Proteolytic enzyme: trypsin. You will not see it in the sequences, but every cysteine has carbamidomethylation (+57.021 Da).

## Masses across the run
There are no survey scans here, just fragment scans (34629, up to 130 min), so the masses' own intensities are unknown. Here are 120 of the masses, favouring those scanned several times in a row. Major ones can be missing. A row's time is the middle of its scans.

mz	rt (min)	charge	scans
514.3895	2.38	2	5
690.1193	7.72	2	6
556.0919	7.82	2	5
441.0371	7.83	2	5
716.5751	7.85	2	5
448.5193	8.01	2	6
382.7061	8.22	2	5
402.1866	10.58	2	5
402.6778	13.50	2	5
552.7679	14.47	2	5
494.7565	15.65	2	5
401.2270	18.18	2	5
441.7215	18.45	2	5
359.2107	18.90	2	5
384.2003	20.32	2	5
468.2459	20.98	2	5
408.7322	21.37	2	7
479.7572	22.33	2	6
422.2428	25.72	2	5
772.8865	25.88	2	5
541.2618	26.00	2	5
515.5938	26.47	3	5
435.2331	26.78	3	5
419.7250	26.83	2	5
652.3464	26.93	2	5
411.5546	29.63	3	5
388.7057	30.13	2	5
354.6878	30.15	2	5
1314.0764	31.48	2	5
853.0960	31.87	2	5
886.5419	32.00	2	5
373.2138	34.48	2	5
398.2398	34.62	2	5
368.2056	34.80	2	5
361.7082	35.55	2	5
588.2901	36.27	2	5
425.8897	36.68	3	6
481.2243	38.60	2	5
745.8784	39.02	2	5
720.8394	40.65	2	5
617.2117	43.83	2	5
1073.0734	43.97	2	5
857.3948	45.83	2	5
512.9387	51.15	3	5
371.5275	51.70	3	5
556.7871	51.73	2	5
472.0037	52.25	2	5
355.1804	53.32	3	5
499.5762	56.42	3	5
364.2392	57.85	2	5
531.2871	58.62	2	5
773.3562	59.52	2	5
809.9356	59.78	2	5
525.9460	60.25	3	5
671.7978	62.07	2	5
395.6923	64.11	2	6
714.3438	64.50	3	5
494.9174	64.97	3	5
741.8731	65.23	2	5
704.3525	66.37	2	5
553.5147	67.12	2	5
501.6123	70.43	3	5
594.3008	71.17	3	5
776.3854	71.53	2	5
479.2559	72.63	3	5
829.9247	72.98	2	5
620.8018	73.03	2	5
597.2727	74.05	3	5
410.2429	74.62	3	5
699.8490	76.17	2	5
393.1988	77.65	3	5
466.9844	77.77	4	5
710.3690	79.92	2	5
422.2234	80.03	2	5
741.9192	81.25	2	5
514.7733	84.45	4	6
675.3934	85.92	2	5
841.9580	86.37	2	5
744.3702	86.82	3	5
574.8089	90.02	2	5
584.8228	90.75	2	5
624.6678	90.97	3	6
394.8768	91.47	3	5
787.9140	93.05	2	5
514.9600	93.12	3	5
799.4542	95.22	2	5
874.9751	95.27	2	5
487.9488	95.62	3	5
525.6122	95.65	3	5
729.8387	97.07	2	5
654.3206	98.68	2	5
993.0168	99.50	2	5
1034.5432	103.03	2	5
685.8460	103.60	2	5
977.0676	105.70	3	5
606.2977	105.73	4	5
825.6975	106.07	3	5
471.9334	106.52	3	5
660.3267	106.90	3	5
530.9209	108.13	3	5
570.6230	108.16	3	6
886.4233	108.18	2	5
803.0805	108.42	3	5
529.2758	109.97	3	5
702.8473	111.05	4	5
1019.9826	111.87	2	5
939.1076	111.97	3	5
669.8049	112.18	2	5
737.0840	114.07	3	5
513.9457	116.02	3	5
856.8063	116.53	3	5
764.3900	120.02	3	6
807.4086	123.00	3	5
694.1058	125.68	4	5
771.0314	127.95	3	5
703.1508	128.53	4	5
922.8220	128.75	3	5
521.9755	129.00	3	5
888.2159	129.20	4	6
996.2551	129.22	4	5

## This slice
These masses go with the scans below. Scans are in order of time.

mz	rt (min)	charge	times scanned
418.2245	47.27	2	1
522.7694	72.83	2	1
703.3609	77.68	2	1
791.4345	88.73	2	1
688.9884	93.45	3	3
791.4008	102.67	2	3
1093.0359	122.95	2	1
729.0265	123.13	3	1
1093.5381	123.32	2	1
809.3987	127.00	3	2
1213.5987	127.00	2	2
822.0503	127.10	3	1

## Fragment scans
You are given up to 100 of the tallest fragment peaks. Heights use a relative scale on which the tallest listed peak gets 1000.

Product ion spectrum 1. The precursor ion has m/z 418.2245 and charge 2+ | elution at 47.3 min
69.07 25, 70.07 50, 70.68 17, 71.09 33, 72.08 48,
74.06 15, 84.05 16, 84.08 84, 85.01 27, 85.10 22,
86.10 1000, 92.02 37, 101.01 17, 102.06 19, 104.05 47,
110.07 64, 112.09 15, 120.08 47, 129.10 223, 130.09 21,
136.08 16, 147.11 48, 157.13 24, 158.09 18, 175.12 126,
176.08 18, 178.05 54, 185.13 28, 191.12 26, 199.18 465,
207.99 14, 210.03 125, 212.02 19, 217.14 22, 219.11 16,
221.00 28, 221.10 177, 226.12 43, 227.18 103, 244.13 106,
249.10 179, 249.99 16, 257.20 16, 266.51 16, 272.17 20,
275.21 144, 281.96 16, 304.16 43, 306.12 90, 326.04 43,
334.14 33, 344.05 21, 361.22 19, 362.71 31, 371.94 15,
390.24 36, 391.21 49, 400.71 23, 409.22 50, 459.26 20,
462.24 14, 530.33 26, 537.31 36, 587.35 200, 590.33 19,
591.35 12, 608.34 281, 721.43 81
Annotation:
ion	m/z
a1	84.05
immonium L/I	86.10
immonium E	102.06
immonium H	110.07
immonium R-NH3	112.09
y1-NH3	158.09
y1	175.12
a2	221.10
b2	249.10
y2	304.16
b3	306.12
y6^2	362.71
parent-H2O^2	409.22
y4	530.33
y5	587.35
Matches:
1) [Gln->pyro-Glu]-QHGLLER (98%)
Further peaks fit a co-eluting peptide: IIAFDKK [z=2] - y1 147.11, b2 227.18, y2 275.21, y3 390.24, y4 537.31, y5 608.34, y6 721.43

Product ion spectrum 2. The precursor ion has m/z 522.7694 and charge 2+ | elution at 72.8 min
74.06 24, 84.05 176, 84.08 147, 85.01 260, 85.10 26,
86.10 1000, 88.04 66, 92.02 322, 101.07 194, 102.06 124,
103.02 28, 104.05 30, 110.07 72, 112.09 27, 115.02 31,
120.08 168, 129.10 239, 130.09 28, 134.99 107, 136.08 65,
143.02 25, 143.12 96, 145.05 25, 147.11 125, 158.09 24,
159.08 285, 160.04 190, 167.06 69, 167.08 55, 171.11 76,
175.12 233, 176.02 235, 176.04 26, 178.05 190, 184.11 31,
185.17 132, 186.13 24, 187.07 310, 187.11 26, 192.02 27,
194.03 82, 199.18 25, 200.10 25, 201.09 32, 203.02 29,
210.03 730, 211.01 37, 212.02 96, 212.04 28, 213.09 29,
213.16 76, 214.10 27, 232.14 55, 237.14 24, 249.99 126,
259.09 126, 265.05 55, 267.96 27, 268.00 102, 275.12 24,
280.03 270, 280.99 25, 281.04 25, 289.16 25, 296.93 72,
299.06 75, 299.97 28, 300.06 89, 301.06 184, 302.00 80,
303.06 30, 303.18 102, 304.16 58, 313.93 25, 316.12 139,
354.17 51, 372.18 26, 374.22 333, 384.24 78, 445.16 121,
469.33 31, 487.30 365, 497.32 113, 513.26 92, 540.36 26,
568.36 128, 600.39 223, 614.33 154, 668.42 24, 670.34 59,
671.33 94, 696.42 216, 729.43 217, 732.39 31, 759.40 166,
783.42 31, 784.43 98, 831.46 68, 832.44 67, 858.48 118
Annotation:
ion	m/z
immonium E-H2O	84.05
immonium L/I	86.10
a1	88.04
immonium E	102.06
immonium R-NH3	112.09
y1-NH3	158.09
a2	159.08
y1	175.12
b2	187.07
internal AAG	200.10
y2	232.14
y3	303.18
b3	316.12
internal EEL-H2O	354.17
internal EEL	372.18
y4	374.22
b4	445.16
y5	487.30
y6	600.39
b6	671.33
y7	729.43
y8	858.48
Matches:
1) DAEELIAAGR (99%)
Further peaks fit a co-eluting peptide: RQVIAQIGNENVVK [z=3] - y1 147.11, b3 384.24, b4 497.32, b5 568.36, b6 696.42, y7 759.40

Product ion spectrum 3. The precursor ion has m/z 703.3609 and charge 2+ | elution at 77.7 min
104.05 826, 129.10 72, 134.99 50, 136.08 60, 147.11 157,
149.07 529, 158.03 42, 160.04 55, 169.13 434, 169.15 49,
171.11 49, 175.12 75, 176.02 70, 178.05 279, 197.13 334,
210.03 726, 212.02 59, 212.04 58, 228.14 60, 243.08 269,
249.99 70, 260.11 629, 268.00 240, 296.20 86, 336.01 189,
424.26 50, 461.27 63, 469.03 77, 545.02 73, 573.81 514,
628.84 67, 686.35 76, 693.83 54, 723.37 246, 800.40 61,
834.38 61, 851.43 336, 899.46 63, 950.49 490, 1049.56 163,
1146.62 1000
Annotation:
ion	m/z
immonium M	104.05
y1-H2O	129.10
y1	147.11
internal PV-CO	169.13
internal PV	197.13
internal VQ	228.14
b2-NH3	243.08
b2	260.11
internal PVV	296.20
internal QPVV	424.26
y4	461.27
y10^2	573.81
y11-H2O^2	628.84
internal PVVQFD	686.35
y6	723.37
y7-NH3	834.38
y7	851.43
y8	950.49
y9	1049.56
y10	1146.62
Matches:
1) MQPVVQFDNVTK (99%)

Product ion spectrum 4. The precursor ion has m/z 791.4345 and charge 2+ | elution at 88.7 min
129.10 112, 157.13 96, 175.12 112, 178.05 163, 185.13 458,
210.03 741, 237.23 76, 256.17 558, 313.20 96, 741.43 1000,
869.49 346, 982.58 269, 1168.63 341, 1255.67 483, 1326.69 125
Annotation:
ion	m/z
a2	157.13
y1	175.12
b2	185.13
b3	256.17
y7	741.43
y8	869.49
y9	982.58
y11	1168.63
y12	1255.67
y13	1326.69
Matches:
1) ALAASGELQPALDAVR (99%)

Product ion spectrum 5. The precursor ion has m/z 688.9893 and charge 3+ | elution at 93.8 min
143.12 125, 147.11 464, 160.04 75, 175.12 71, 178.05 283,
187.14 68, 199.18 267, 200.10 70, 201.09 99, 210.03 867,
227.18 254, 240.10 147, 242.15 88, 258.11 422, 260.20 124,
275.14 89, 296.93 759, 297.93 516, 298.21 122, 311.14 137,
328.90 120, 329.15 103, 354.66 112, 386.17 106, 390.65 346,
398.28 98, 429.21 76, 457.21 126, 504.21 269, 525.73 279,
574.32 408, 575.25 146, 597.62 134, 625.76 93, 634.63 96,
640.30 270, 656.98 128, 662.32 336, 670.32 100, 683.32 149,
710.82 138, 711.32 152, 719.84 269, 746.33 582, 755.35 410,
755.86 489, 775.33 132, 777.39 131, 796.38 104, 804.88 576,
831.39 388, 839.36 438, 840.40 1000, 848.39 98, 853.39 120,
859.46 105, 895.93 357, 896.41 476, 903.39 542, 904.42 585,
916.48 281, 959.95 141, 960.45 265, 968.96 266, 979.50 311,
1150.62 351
Annotation: no assignments
Matches: unassigned

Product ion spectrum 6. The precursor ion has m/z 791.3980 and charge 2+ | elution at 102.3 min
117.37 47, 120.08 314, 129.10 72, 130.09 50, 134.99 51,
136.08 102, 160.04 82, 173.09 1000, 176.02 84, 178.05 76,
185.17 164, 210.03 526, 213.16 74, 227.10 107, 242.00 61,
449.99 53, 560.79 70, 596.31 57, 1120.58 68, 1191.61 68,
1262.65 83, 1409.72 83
Annotation:
ion	m/z
immonium F	120.08
immonium Y	136.08
y2	173.09
a2	185.17
b2	213.16
internal PE	227.10
b10^2	560.79
b11^2	596.31
b10	1120.58
b11	1191.61
b12	1262.65
b13	1409.72
Matches:
1) IVGFKPEAYDAAFPG (90%)

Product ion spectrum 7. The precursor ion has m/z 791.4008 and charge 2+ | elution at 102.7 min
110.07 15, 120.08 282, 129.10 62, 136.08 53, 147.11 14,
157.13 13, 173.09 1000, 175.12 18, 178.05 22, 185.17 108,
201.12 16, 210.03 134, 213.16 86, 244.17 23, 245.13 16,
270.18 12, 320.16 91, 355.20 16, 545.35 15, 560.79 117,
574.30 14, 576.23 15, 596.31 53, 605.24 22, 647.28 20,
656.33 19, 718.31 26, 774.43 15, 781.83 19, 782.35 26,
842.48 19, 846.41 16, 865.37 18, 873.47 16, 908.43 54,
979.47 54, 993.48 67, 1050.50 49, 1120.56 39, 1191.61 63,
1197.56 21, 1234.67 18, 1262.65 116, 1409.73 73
Same precursor as scan 6 and at about the same time. The peaks in common include that scan's b2, b10, b10^2, b11, b11^2, b12, b13 and y2.
Annotation:
ion	m/z
immonium F	120.08
immonium Y	136.08
y2	173.09
a2	185.17
b2	213.16
internal FP	245.13
b3	270.18
y3	320.16
internal KPE	355.20
b5	545.35
b10^2	560.79
b11^2	596.31
internal PEAYDA	647.28
b8	842.48
b10	1120.56
b11	1191.61
b12	1262.65
b13	1409.73
Matches:
1) IVGFKPEAYDAAFPG (99%)

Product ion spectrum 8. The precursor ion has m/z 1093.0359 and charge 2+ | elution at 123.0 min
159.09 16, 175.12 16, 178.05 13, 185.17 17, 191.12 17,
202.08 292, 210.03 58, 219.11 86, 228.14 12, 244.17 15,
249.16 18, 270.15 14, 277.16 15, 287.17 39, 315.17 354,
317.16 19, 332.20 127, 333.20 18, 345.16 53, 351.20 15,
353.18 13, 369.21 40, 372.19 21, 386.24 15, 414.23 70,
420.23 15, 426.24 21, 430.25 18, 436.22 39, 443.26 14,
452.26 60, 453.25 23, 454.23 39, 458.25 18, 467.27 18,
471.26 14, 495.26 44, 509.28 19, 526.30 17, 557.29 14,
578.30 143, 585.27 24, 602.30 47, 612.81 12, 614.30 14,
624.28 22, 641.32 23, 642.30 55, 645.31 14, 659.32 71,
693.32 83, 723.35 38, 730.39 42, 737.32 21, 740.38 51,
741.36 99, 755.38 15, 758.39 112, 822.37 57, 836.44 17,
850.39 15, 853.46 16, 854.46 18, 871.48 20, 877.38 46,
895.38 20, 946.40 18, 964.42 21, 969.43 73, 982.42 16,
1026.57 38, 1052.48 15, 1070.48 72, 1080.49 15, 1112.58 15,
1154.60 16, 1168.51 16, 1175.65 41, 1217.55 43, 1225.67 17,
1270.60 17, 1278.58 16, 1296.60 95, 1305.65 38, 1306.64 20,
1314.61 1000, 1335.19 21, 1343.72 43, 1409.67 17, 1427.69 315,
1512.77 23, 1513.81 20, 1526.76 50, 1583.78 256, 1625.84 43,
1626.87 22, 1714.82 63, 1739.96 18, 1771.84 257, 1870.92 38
Annotation:
ion	m/z
immonium W	159.09
b2	202.08
internal NL	228.14
a3	287.17
b3	315.17
y2	333.20
internal VGMG	345.16
a4	386.24
b4	414.23
y3	420.23
a5	443.26
b5-H2O	453.25
b5-NH3	454.23
b5	471.26
y5	578.30
b6-NH3	585.27
b6	602.30
b7-H2O	641.32
b7-NH3	642.30
b7	659.32
y6	693.32
a8	730.39
internal PFTFED	737.32
b8-H2O	740.38
b8-NH3	741.36
b8	758.39
y7	822.37
b9-H2O	853.46
b9-NH3	854.46
b9	871.48
y8	969.43
y9-H2O	1052.48
y9	1070.48
y10	1217.55
y11-H2O	1296.60
y11	1314.61
y12-H2O	1409.67
y12	1427.69
y13	1526.76
y14	1583.78
y15	1714.82
y16	1771.84
y17	1870.92
Matches:
1) SNLVGMGVIPFTFEDGTSWK (99%)

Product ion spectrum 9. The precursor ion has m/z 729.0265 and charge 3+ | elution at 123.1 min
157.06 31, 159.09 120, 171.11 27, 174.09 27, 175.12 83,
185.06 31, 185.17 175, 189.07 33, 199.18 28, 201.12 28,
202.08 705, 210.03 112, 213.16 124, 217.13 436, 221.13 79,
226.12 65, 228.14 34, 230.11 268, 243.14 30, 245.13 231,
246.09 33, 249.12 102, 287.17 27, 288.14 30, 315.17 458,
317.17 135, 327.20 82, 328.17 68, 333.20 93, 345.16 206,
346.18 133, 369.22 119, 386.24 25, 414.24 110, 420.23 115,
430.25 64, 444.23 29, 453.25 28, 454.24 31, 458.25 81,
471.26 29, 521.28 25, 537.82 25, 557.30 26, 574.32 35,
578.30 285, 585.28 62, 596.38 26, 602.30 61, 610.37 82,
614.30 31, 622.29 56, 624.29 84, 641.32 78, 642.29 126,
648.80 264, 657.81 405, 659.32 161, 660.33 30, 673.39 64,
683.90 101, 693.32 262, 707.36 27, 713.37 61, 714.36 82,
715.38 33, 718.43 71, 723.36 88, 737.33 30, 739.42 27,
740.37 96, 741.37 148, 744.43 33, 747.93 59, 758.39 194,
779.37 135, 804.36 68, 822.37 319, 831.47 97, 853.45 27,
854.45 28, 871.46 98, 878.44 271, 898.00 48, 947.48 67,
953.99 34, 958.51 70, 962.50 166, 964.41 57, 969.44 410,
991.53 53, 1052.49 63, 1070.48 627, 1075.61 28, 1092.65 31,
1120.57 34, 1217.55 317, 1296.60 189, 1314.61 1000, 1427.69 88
The same neutral mass as scan 8, at another charge and at about the same time. Recurring here: scan 8's y5, y6, y7, y8, y9, y10, y11 and y12.
Annotation:
ion	m/z
immonium W	159.09
a2	174.09
b2-NH3	185.06
internal LV-CO	185.17
internal GM	189.07
b2	202.08
internal LV	213.16
internal PF-CO	217.13
internal FT-CO	221.13
internal NL	228.14
internal PF	245.13
internal GMG	246.09
internal FT	249.12
a3	287.17
internal VGM	288.14
b3	315.17
internal NLV	327.20
internal PFT-H2O	328.17
y2	333.20
internal VGMG	345.16
internal PFT	346.18
a4	386.24
b4	414.24
y3	420.23
b5-H2O	453.25
b5-NH3	454.24
b5	471.26
y4	521.28
y5	578.30
b6-NH3	585.28
b6	602.30
internal PFTFE	622.29
b7-H2O	641.32
b7-NH3	642.29
y11-H2O^2	648.80
y11^2	657.81
b7	659.32
y6	693.32
y12^2	714.36
b8-NH3	741.37
b8	758.39
y7-H2O	804.36
y7	822.37
b9-NH3	854.45
y8	969.44
y9	1070.48
y10	1217.55
y11-H2O	1296.60
y11	1314.61
y12	1427.69
Matches:
1) SNLVGMGVIPFTFEDGTSWK (99%)

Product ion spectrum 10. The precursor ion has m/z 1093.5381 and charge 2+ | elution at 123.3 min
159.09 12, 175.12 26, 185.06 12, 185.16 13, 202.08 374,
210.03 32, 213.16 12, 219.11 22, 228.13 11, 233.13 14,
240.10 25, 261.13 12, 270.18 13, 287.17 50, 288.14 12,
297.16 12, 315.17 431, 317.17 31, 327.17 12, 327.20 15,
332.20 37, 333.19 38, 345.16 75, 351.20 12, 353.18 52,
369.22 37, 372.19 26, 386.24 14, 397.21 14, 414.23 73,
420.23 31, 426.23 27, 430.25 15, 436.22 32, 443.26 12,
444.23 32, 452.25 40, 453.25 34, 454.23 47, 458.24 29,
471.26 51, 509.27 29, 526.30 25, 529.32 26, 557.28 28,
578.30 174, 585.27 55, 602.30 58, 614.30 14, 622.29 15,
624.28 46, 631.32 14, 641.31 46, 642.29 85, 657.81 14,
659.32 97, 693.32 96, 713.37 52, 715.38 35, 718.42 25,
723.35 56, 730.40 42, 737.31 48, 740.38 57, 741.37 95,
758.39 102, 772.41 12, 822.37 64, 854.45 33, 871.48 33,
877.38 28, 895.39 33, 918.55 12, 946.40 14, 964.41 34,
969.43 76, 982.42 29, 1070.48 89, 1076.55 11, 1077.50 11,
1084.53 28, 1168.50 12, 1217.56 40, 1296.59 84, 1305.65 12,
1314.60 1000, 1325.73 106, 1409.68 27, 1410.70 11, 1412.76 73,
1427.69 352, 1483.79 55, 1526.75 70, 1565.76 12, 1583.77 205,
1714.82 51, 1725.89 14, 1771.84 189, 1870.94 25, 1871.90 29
Annotation:
ion	m/z
immonium W	159.09
b2-NH3	185.06
internal LV-CO	185.16
b2	202.08
internal LV	213.16
internal NL	228.13
internal LVG	270.18
a3	287.17
internal VGM	288.14
b3-H2O	297.16
b3	315.17
internal NLV	327.20
y2	333.19
internal VGMG	345.16
a4	386.24
b4-NH3	397.21
b4	414.23
y3	420.23
a5	443.26
b5-H2O	453.25
b5-NH3	454.23
b5	471.26
y5	578.30
b6-NH3	585.27
b6	602.30
internal PFTFE	622.29
a7	631.32
b7-H2O	641.31
b7-NH3	642.29
y11^2	657.81
b7	659.32
y6	693.32
a8	730.40
internal PFTFED	737.31
b8-H2O	740.38
b8-NH3	741.37
b8	758.39
y7	822.37
b9-NH3	854.45
b9	871.48
y8	969.43
y9	1070.48
parent-NH3^2	1084.53
y10	1217.56
y11-H2O	1296.59
y11	1314.60
y12-H2O	1409.68
y12	1427.69
y13	1526.75
y14-H2O	1565.76
y14	1583.77
y15	1714.82
y16	1771.84
y17	1870.94
Matches:
1) SNLVGMGVIPFTFEDGTSWK isolated at M+1 (99%)

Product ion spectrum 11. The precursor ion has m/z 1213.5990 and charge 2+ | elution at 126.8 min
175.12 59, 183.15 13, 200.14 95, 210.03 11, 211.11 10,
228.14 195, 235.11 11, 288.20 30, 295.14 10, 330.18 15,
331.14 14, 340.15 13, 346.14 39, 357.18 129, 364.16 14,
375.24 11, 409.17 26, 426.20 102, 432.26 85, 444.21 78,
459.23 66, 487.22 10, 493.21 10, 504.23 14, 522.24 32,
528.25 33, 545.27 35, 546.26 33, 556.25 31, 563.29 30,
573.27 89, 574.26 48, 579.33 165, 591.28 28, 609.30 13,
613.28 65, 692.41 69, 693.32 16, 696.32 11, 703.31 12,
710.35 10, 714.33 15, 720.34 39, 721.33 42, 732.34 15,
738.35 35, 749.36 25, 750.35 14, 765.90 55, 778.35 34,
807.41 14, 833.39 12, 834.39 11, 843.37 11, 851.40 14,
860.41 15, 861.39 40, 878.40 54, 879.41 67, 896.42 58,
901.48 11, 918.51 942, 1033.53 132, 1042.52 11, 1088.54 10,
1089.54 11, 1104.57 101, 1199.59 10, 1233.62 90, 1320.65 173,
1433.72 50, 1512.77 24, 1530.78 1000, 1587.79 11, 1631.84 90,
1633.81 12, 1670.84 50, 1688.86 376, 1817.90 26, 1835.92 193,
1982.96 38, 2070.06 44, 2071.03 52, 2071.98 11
Annotation:
ion	m/z
y1	175.12
a2	200.14
b2-NH3	211.11
b2	228.14
internal SF	235.11
y2	288.20
internal FF	295.14
b3-NH3	340.15
b3	357.18
y3	375.24
b4-H2O	426.20
y4	432.26
b4	444.21
a5	563.29
b5-H2O	573.27
y5	579.33
b5	591.28
internal PLSEAD	613.28
y6	692.41
a6	710.35
b6-H2O	720.34
b6-NH3	721.33
b6	738.35
y14^2	765.90
b7-NH3	778.35
y15-H2O^2	807.41
b8-H2O	878.40
b8-NH3	879.41
b8	896.42
y8-NH3	901.48
y8	918.51
y9	1033.53
b10-H2O	1088.54
b10-NH3	1089.54
y10	1104.57
y11	1233.62
y12	1320.65
y13	1433.72
y14-H2O	1512.77
y14	1530.78
y15	1631.84
y16-H2O	1670.84
y16	1688.86
y17-H2O	1817.90
y17	1835.92
y18	1982.96
y19	2070.06
Matches:
1) NLESFFGTPLSEADPEIFGSIR (99%)

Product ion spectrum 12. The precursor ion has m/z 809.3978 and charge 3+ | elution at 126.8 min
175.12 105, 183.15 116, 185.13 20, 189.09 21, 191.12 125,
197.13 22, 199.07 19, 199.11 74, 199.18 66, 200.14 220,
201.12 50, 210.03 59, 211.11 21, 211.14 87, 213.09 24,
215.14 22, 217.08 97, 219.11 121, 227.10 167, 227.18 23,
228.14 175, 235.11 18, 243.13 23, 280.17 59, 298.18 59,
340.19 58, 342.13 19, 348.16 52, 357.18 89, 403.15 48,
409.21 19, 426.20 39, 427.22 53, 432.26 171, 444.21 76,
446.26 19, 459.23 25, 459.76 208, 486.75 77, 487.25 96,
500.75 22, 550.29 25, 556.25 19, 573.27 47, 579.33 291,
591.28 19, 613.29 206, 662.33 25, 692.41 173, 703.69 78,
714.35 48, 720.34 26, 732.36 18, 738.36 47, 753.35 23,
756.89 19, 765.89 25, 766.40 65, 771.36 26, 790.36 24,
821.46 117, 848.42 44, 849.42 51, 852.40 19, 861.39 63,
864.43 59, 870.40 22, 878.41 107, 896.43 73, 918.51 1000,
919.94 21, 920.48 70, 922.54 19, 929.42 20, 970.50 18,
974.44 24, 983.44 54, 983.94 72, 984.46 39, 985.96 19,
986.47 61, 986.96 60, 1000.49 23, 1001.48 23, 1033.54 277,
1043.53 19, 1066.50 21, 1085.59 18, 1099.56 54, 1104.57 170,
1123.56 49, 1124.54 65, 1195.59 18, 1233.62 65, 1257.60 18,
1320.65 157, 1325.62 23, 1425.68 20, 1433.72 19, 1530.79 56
Same neutral mass as scan 11, at another charge and at about the same time. Shared peaks include that scan's y8, y9, y10, y11, y12, y13, y14 and y14^2.
Annotation:
ion	m/z
y1	175.12
internal PL-CO	183.15
internal ES-CO	189.09
internal ES-H2O	199.07
internal TP	199.11
a2	200.14
internal LS	201.12
b2-NH3	211.11
internal PL	211.14
internal DP	213.09
internal LE-CO	215.14
internal ES	217.08
internal PE	227.10
b2	228.14
internal SF	235.11
internal LE	243.13
internal PLS-H2O	280.17
internal PLS	298.18
internal PEI	340.19
internal DPE	342.13
b3	357.18
internal SEAD	403.15
b4-H2O	426.20
internal PLSE	427.22
y4	432.26
b4	444.21
y8^2	459.76
internal PEIF	487.25
b5-H2O	573.27
y5	579.33
b5	591.28
internal PLSEAD	613.29
y6	692.41
b6-H2O	720.34
b6	738.36
y14-H2O^2	756.89
y14^2	765.89
y7	821.46
b8-H2O	878.41
b8	896.43
y8	918.51
y9	1033.54
y10	1104.57
y11	1233.62
y12	1320.65
y13	1433.72
y14	1530.79
Matches:
1) NLESFFGTPLSEADPEIFGSIR (99%)

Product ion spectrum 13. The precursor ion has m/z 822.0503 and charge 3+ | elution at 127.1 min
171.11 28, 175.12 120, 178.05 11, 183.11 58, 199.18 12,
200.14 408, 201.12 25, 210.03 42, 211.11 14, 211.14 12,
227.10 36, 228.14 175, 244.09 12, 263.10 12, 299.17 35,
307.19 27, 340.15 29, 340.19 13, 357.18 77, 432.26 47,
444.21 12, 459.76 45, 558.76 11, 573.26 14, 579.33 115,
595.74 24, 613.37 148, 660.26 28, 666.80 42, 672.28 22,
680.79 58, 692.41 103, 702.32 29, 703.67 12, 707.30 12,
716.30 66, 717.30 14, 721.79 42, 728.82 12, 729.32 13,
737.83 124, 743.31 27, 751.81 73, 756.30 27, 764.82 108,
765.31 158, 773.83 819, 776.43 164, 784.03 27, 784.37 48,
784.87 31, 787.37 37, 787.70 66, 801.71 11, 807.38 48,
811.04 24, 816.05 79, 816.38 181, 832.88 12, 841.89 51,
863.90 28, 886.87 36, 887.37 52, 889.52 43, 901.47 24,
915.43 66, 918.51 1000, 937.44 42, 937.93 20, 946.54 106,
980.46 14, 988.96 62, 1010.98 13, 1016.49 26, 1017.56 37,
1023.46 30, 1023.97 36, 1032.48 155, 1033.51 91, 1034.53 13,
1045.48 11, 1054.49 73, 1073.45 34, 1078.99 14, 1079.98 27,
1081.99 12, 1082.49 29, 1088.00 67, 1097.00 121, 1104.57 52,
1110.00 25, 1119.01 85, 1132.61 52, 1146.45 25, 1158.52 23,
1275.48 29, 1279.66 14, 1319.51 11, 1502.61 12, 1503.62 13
Compared with scan 11, this peptide measures about 37.95 Da heavier. The peaks in common include scan 11's b3, b4, y1, y4, y5, y6, y8 and y10. Shifted by that mass, divided by the ion's charge: that scan's y14^2 to 784.87.
Annotation:
ion	m/z
y1	175.12
internal LS-H2O	183.11
a2	200.14
internal LS	201.12
b2-NH3	211.11
internal PL	211.14
internal PE	227.10
b2	228.14
b3-NH3	340.15
internal PEI	340.19
b3	357.18
y4	432.26
b4	444.21
y8^2	459.76
b5-H2O	573.26
y5	579.33
y6	692.41
y21^3	784.03
y21^3 isotope	784.37
y14^2	784.87
parent-H2O^3	816.05
parent-NH3^3	816.38
y16^2	863.90
y8	918.51
y17^2	937.44
y18^2	1010.98
y19-H2O^2	1045.48
y19^2	1054.49
y10	1104.57
y20-H2O^2	1110.00
y20^2	1119.01
Matches:
1) NLESFFGTPLSEADPEIFGSIR, carrying a calcium ion in place of two protons (+37.947 Da) at an undetermined site (90%)

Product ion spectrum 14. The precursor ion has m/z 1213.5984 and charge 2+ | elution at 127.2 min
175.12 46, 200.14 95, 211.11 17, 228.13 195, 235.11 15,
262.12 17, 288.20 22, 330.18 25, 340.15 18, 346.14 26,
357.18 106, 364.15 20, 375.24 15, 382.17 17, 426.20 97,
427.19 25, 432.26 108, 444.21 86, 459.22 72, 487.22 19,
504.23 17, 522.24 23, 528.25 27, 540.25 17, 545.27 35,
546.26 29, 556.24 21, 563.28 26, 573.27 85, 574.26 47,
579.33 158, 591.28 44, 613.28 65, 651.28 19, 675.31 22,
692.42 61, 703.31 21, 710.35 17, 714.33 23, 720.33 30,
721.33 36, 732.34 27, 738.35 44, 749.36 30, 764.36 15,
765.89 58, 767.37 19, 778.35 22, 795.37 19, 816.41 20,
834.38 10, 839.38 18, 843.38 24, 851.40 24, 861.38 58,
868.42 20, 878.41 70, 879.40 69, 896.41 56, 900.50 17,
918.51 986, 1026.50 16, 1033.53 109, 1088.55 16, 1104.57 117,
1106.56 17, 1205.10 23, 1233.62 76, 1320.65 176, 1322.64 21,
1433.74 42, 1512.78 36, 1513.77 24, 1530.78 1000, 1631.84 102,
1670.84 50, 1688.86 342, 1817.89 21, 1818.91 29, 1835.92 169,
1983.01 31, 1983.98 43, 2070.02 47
The same precursor as scan 11 and at about the same time. Shared peaks include that scan's y12, y13, y14, y14^2, y15, y16, y17 and y19.
Annotation:
ion	m/z
y1	175.12
a2	200.14
b2-NH3	211.11
b2	228.13
internal SF	235.11
y2	288.20
b3-NH3	340.15
internal ESF-H2O	346.14
b3	357.18
internal ESF	364.15
y3	375.24
internal SFF	382.17
b4-H2O	426.20
y4	432.26
b4	444.21
a5	563.28
b5-H2O	573.27
b5-NH3	574.26
y5	579.33
b5	591.28
internal PLSEAD	613.28
y6	692.42
a6	710.35
b6-H2O	720.33
b6-NH3	721.33
b6	738.35
y14^2	765.89
b7-NH3	778.35
b7	795.37
y15^2	816.41
a8	868.42
b8-H2O	878.41
b8-NH3	879.40
b8	896.41
y8-H2O	900.50
y8	918.51
y19-H2O^2	1026.50
y9	1033.53
b10-H2O	1088.55
y10	1104.57
b10	1106.56
parent-NH3^2	1205.10
y11	1233.62
y12	1320.65
b12	1322.64
y13	1433.74
y14-H2O	1512.78
y14-NH3	1513.77
y14	1530.78
y15	1631.84
y16-H2O	1670.84
y16	1688.86
y17-H2O	1817.89
y17-NH3	1818.91
y17	1835.92
y18	1983.01
y19	2070.02
Matches:
1) NLESFFGTPLSEADPEIFGSIR (99%)

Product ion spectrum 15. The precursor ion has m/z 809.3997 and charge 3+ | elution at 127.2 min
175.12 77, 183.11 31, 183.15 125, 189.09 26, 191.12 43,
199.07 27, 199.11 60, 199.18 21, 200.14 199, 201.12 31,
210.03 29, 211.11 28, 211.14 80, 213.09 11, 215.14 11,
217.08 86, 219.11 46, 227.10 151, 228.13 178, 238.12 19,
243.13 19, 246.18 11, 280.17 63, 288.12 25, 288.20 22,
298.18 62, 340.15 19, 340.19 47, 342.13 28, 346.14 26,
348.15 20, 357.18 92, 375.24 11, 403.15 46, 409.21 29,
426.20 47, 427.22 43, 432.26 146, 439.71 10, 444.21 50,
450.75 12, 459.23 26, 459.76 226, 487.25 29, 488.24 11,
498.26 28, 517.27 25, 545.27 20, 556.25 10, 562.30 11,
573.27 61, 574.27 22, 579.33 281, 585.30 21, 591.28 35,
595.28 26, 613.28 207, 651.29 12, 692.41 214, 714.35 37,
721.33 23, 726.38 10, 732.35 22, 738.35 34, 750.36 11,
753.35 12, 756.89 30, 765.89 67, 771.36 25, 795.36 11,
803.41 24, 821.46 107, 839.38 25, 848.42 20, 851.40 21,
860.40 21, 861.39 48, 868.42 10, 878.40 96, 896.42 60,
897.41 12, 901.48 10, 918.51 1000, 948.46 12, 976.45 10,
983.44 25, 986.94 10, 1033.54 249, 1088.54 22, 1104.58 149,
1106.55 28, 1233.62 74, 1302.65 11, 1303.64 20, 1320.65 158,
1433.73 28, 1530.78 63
Same neutral mass as scan 14, in a different charge state and at about the same time. Recurring here: that scan's y8, y9, y10, y11, y12, y13, y14 and y14^2.
Annotation:
ion	m/z
y1	175.12
internal LS-H2O	183.11
internal PL-CO	183.15
internal ES-CO	189.09
internal ES-H2O	199.07
internal TP	199.11
a2	200.14
internal LS	201.12
b2-NH3	211.11
internal PL	211.14
internal DP	213.09
internal LE-CO	215.14
internal ES	217.08
internal PE	227.10
b2	228.13
internal LE	243.13
internal PLS-H2O	280.17
internal SEA	288.12
y2	288.20
internal PLS	298.18
b3-NH3	340.15
internal PEI	340.19
internal DPE	342.13
b3	357.18
y3	375.24
internal SEAD	403.15
b4-H2O	426.20
internal PLSE	427.22
y4	432.26
b4	444.21
y8-H2O^2	450.75
y8^2	459.76
internal PLSEA	498.26
y9^2	517.27
y5-NH3	562.30
b5-H2O	573.27
y5	579.33
b5	591.28
internal PLSEAD	613.28
y6	692.41
b6-NH3	721.33
b6	738.35
y14-H2O^2	756.89
y14^2	765.89
b7	795.36
parent-H2O^3	803.41
y7	821.46
a8	868.42
b8-H2O	878.40
b8	896.42
y8-NH3	901.48
y8	918.51
b9-NH3	976.45
y9	1033.54
b10-H2O	1088.54
y10	1104.58
b10	1106.55
y11	1233.62
y12-H2O	1302.65
y12	1320.65
y13	1433.73
y14	1530.78
Matches:
1) NLESFFGTPLSEADPEIFGSIR (99%)

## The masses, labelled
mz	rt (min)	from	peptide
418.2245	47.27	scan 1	[Gln->pyro-Glu]-QHGLLER
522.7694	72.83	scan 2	DAEELIAAGR
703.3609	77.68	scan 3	MQPVVQFDNVTK
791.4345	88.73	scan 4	ALAASGELQPALDAVR
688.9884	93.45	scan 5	unassigned
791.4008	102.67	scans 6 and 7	IVGFKPEAYDAAFPG
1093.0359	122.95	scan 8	SNLVGMGVIPFTFEDGTSWK
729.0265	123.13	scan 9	SNLVGMGVIPFTFEDGTSWK
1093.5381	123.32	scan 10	SNLVGMGVIPFTFEDGTSWK isolated at M+1
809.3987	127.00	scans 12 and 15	NLESFFGTPLSEADPEIFGSIR
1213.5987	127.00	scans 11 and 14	NLESFFGTPLSEADPEIFGSIR
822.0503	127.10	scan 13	NLESFFGTPLSEADPEIFGSIR + a calcium ion in place of two protons (+37.947 Da) (site open)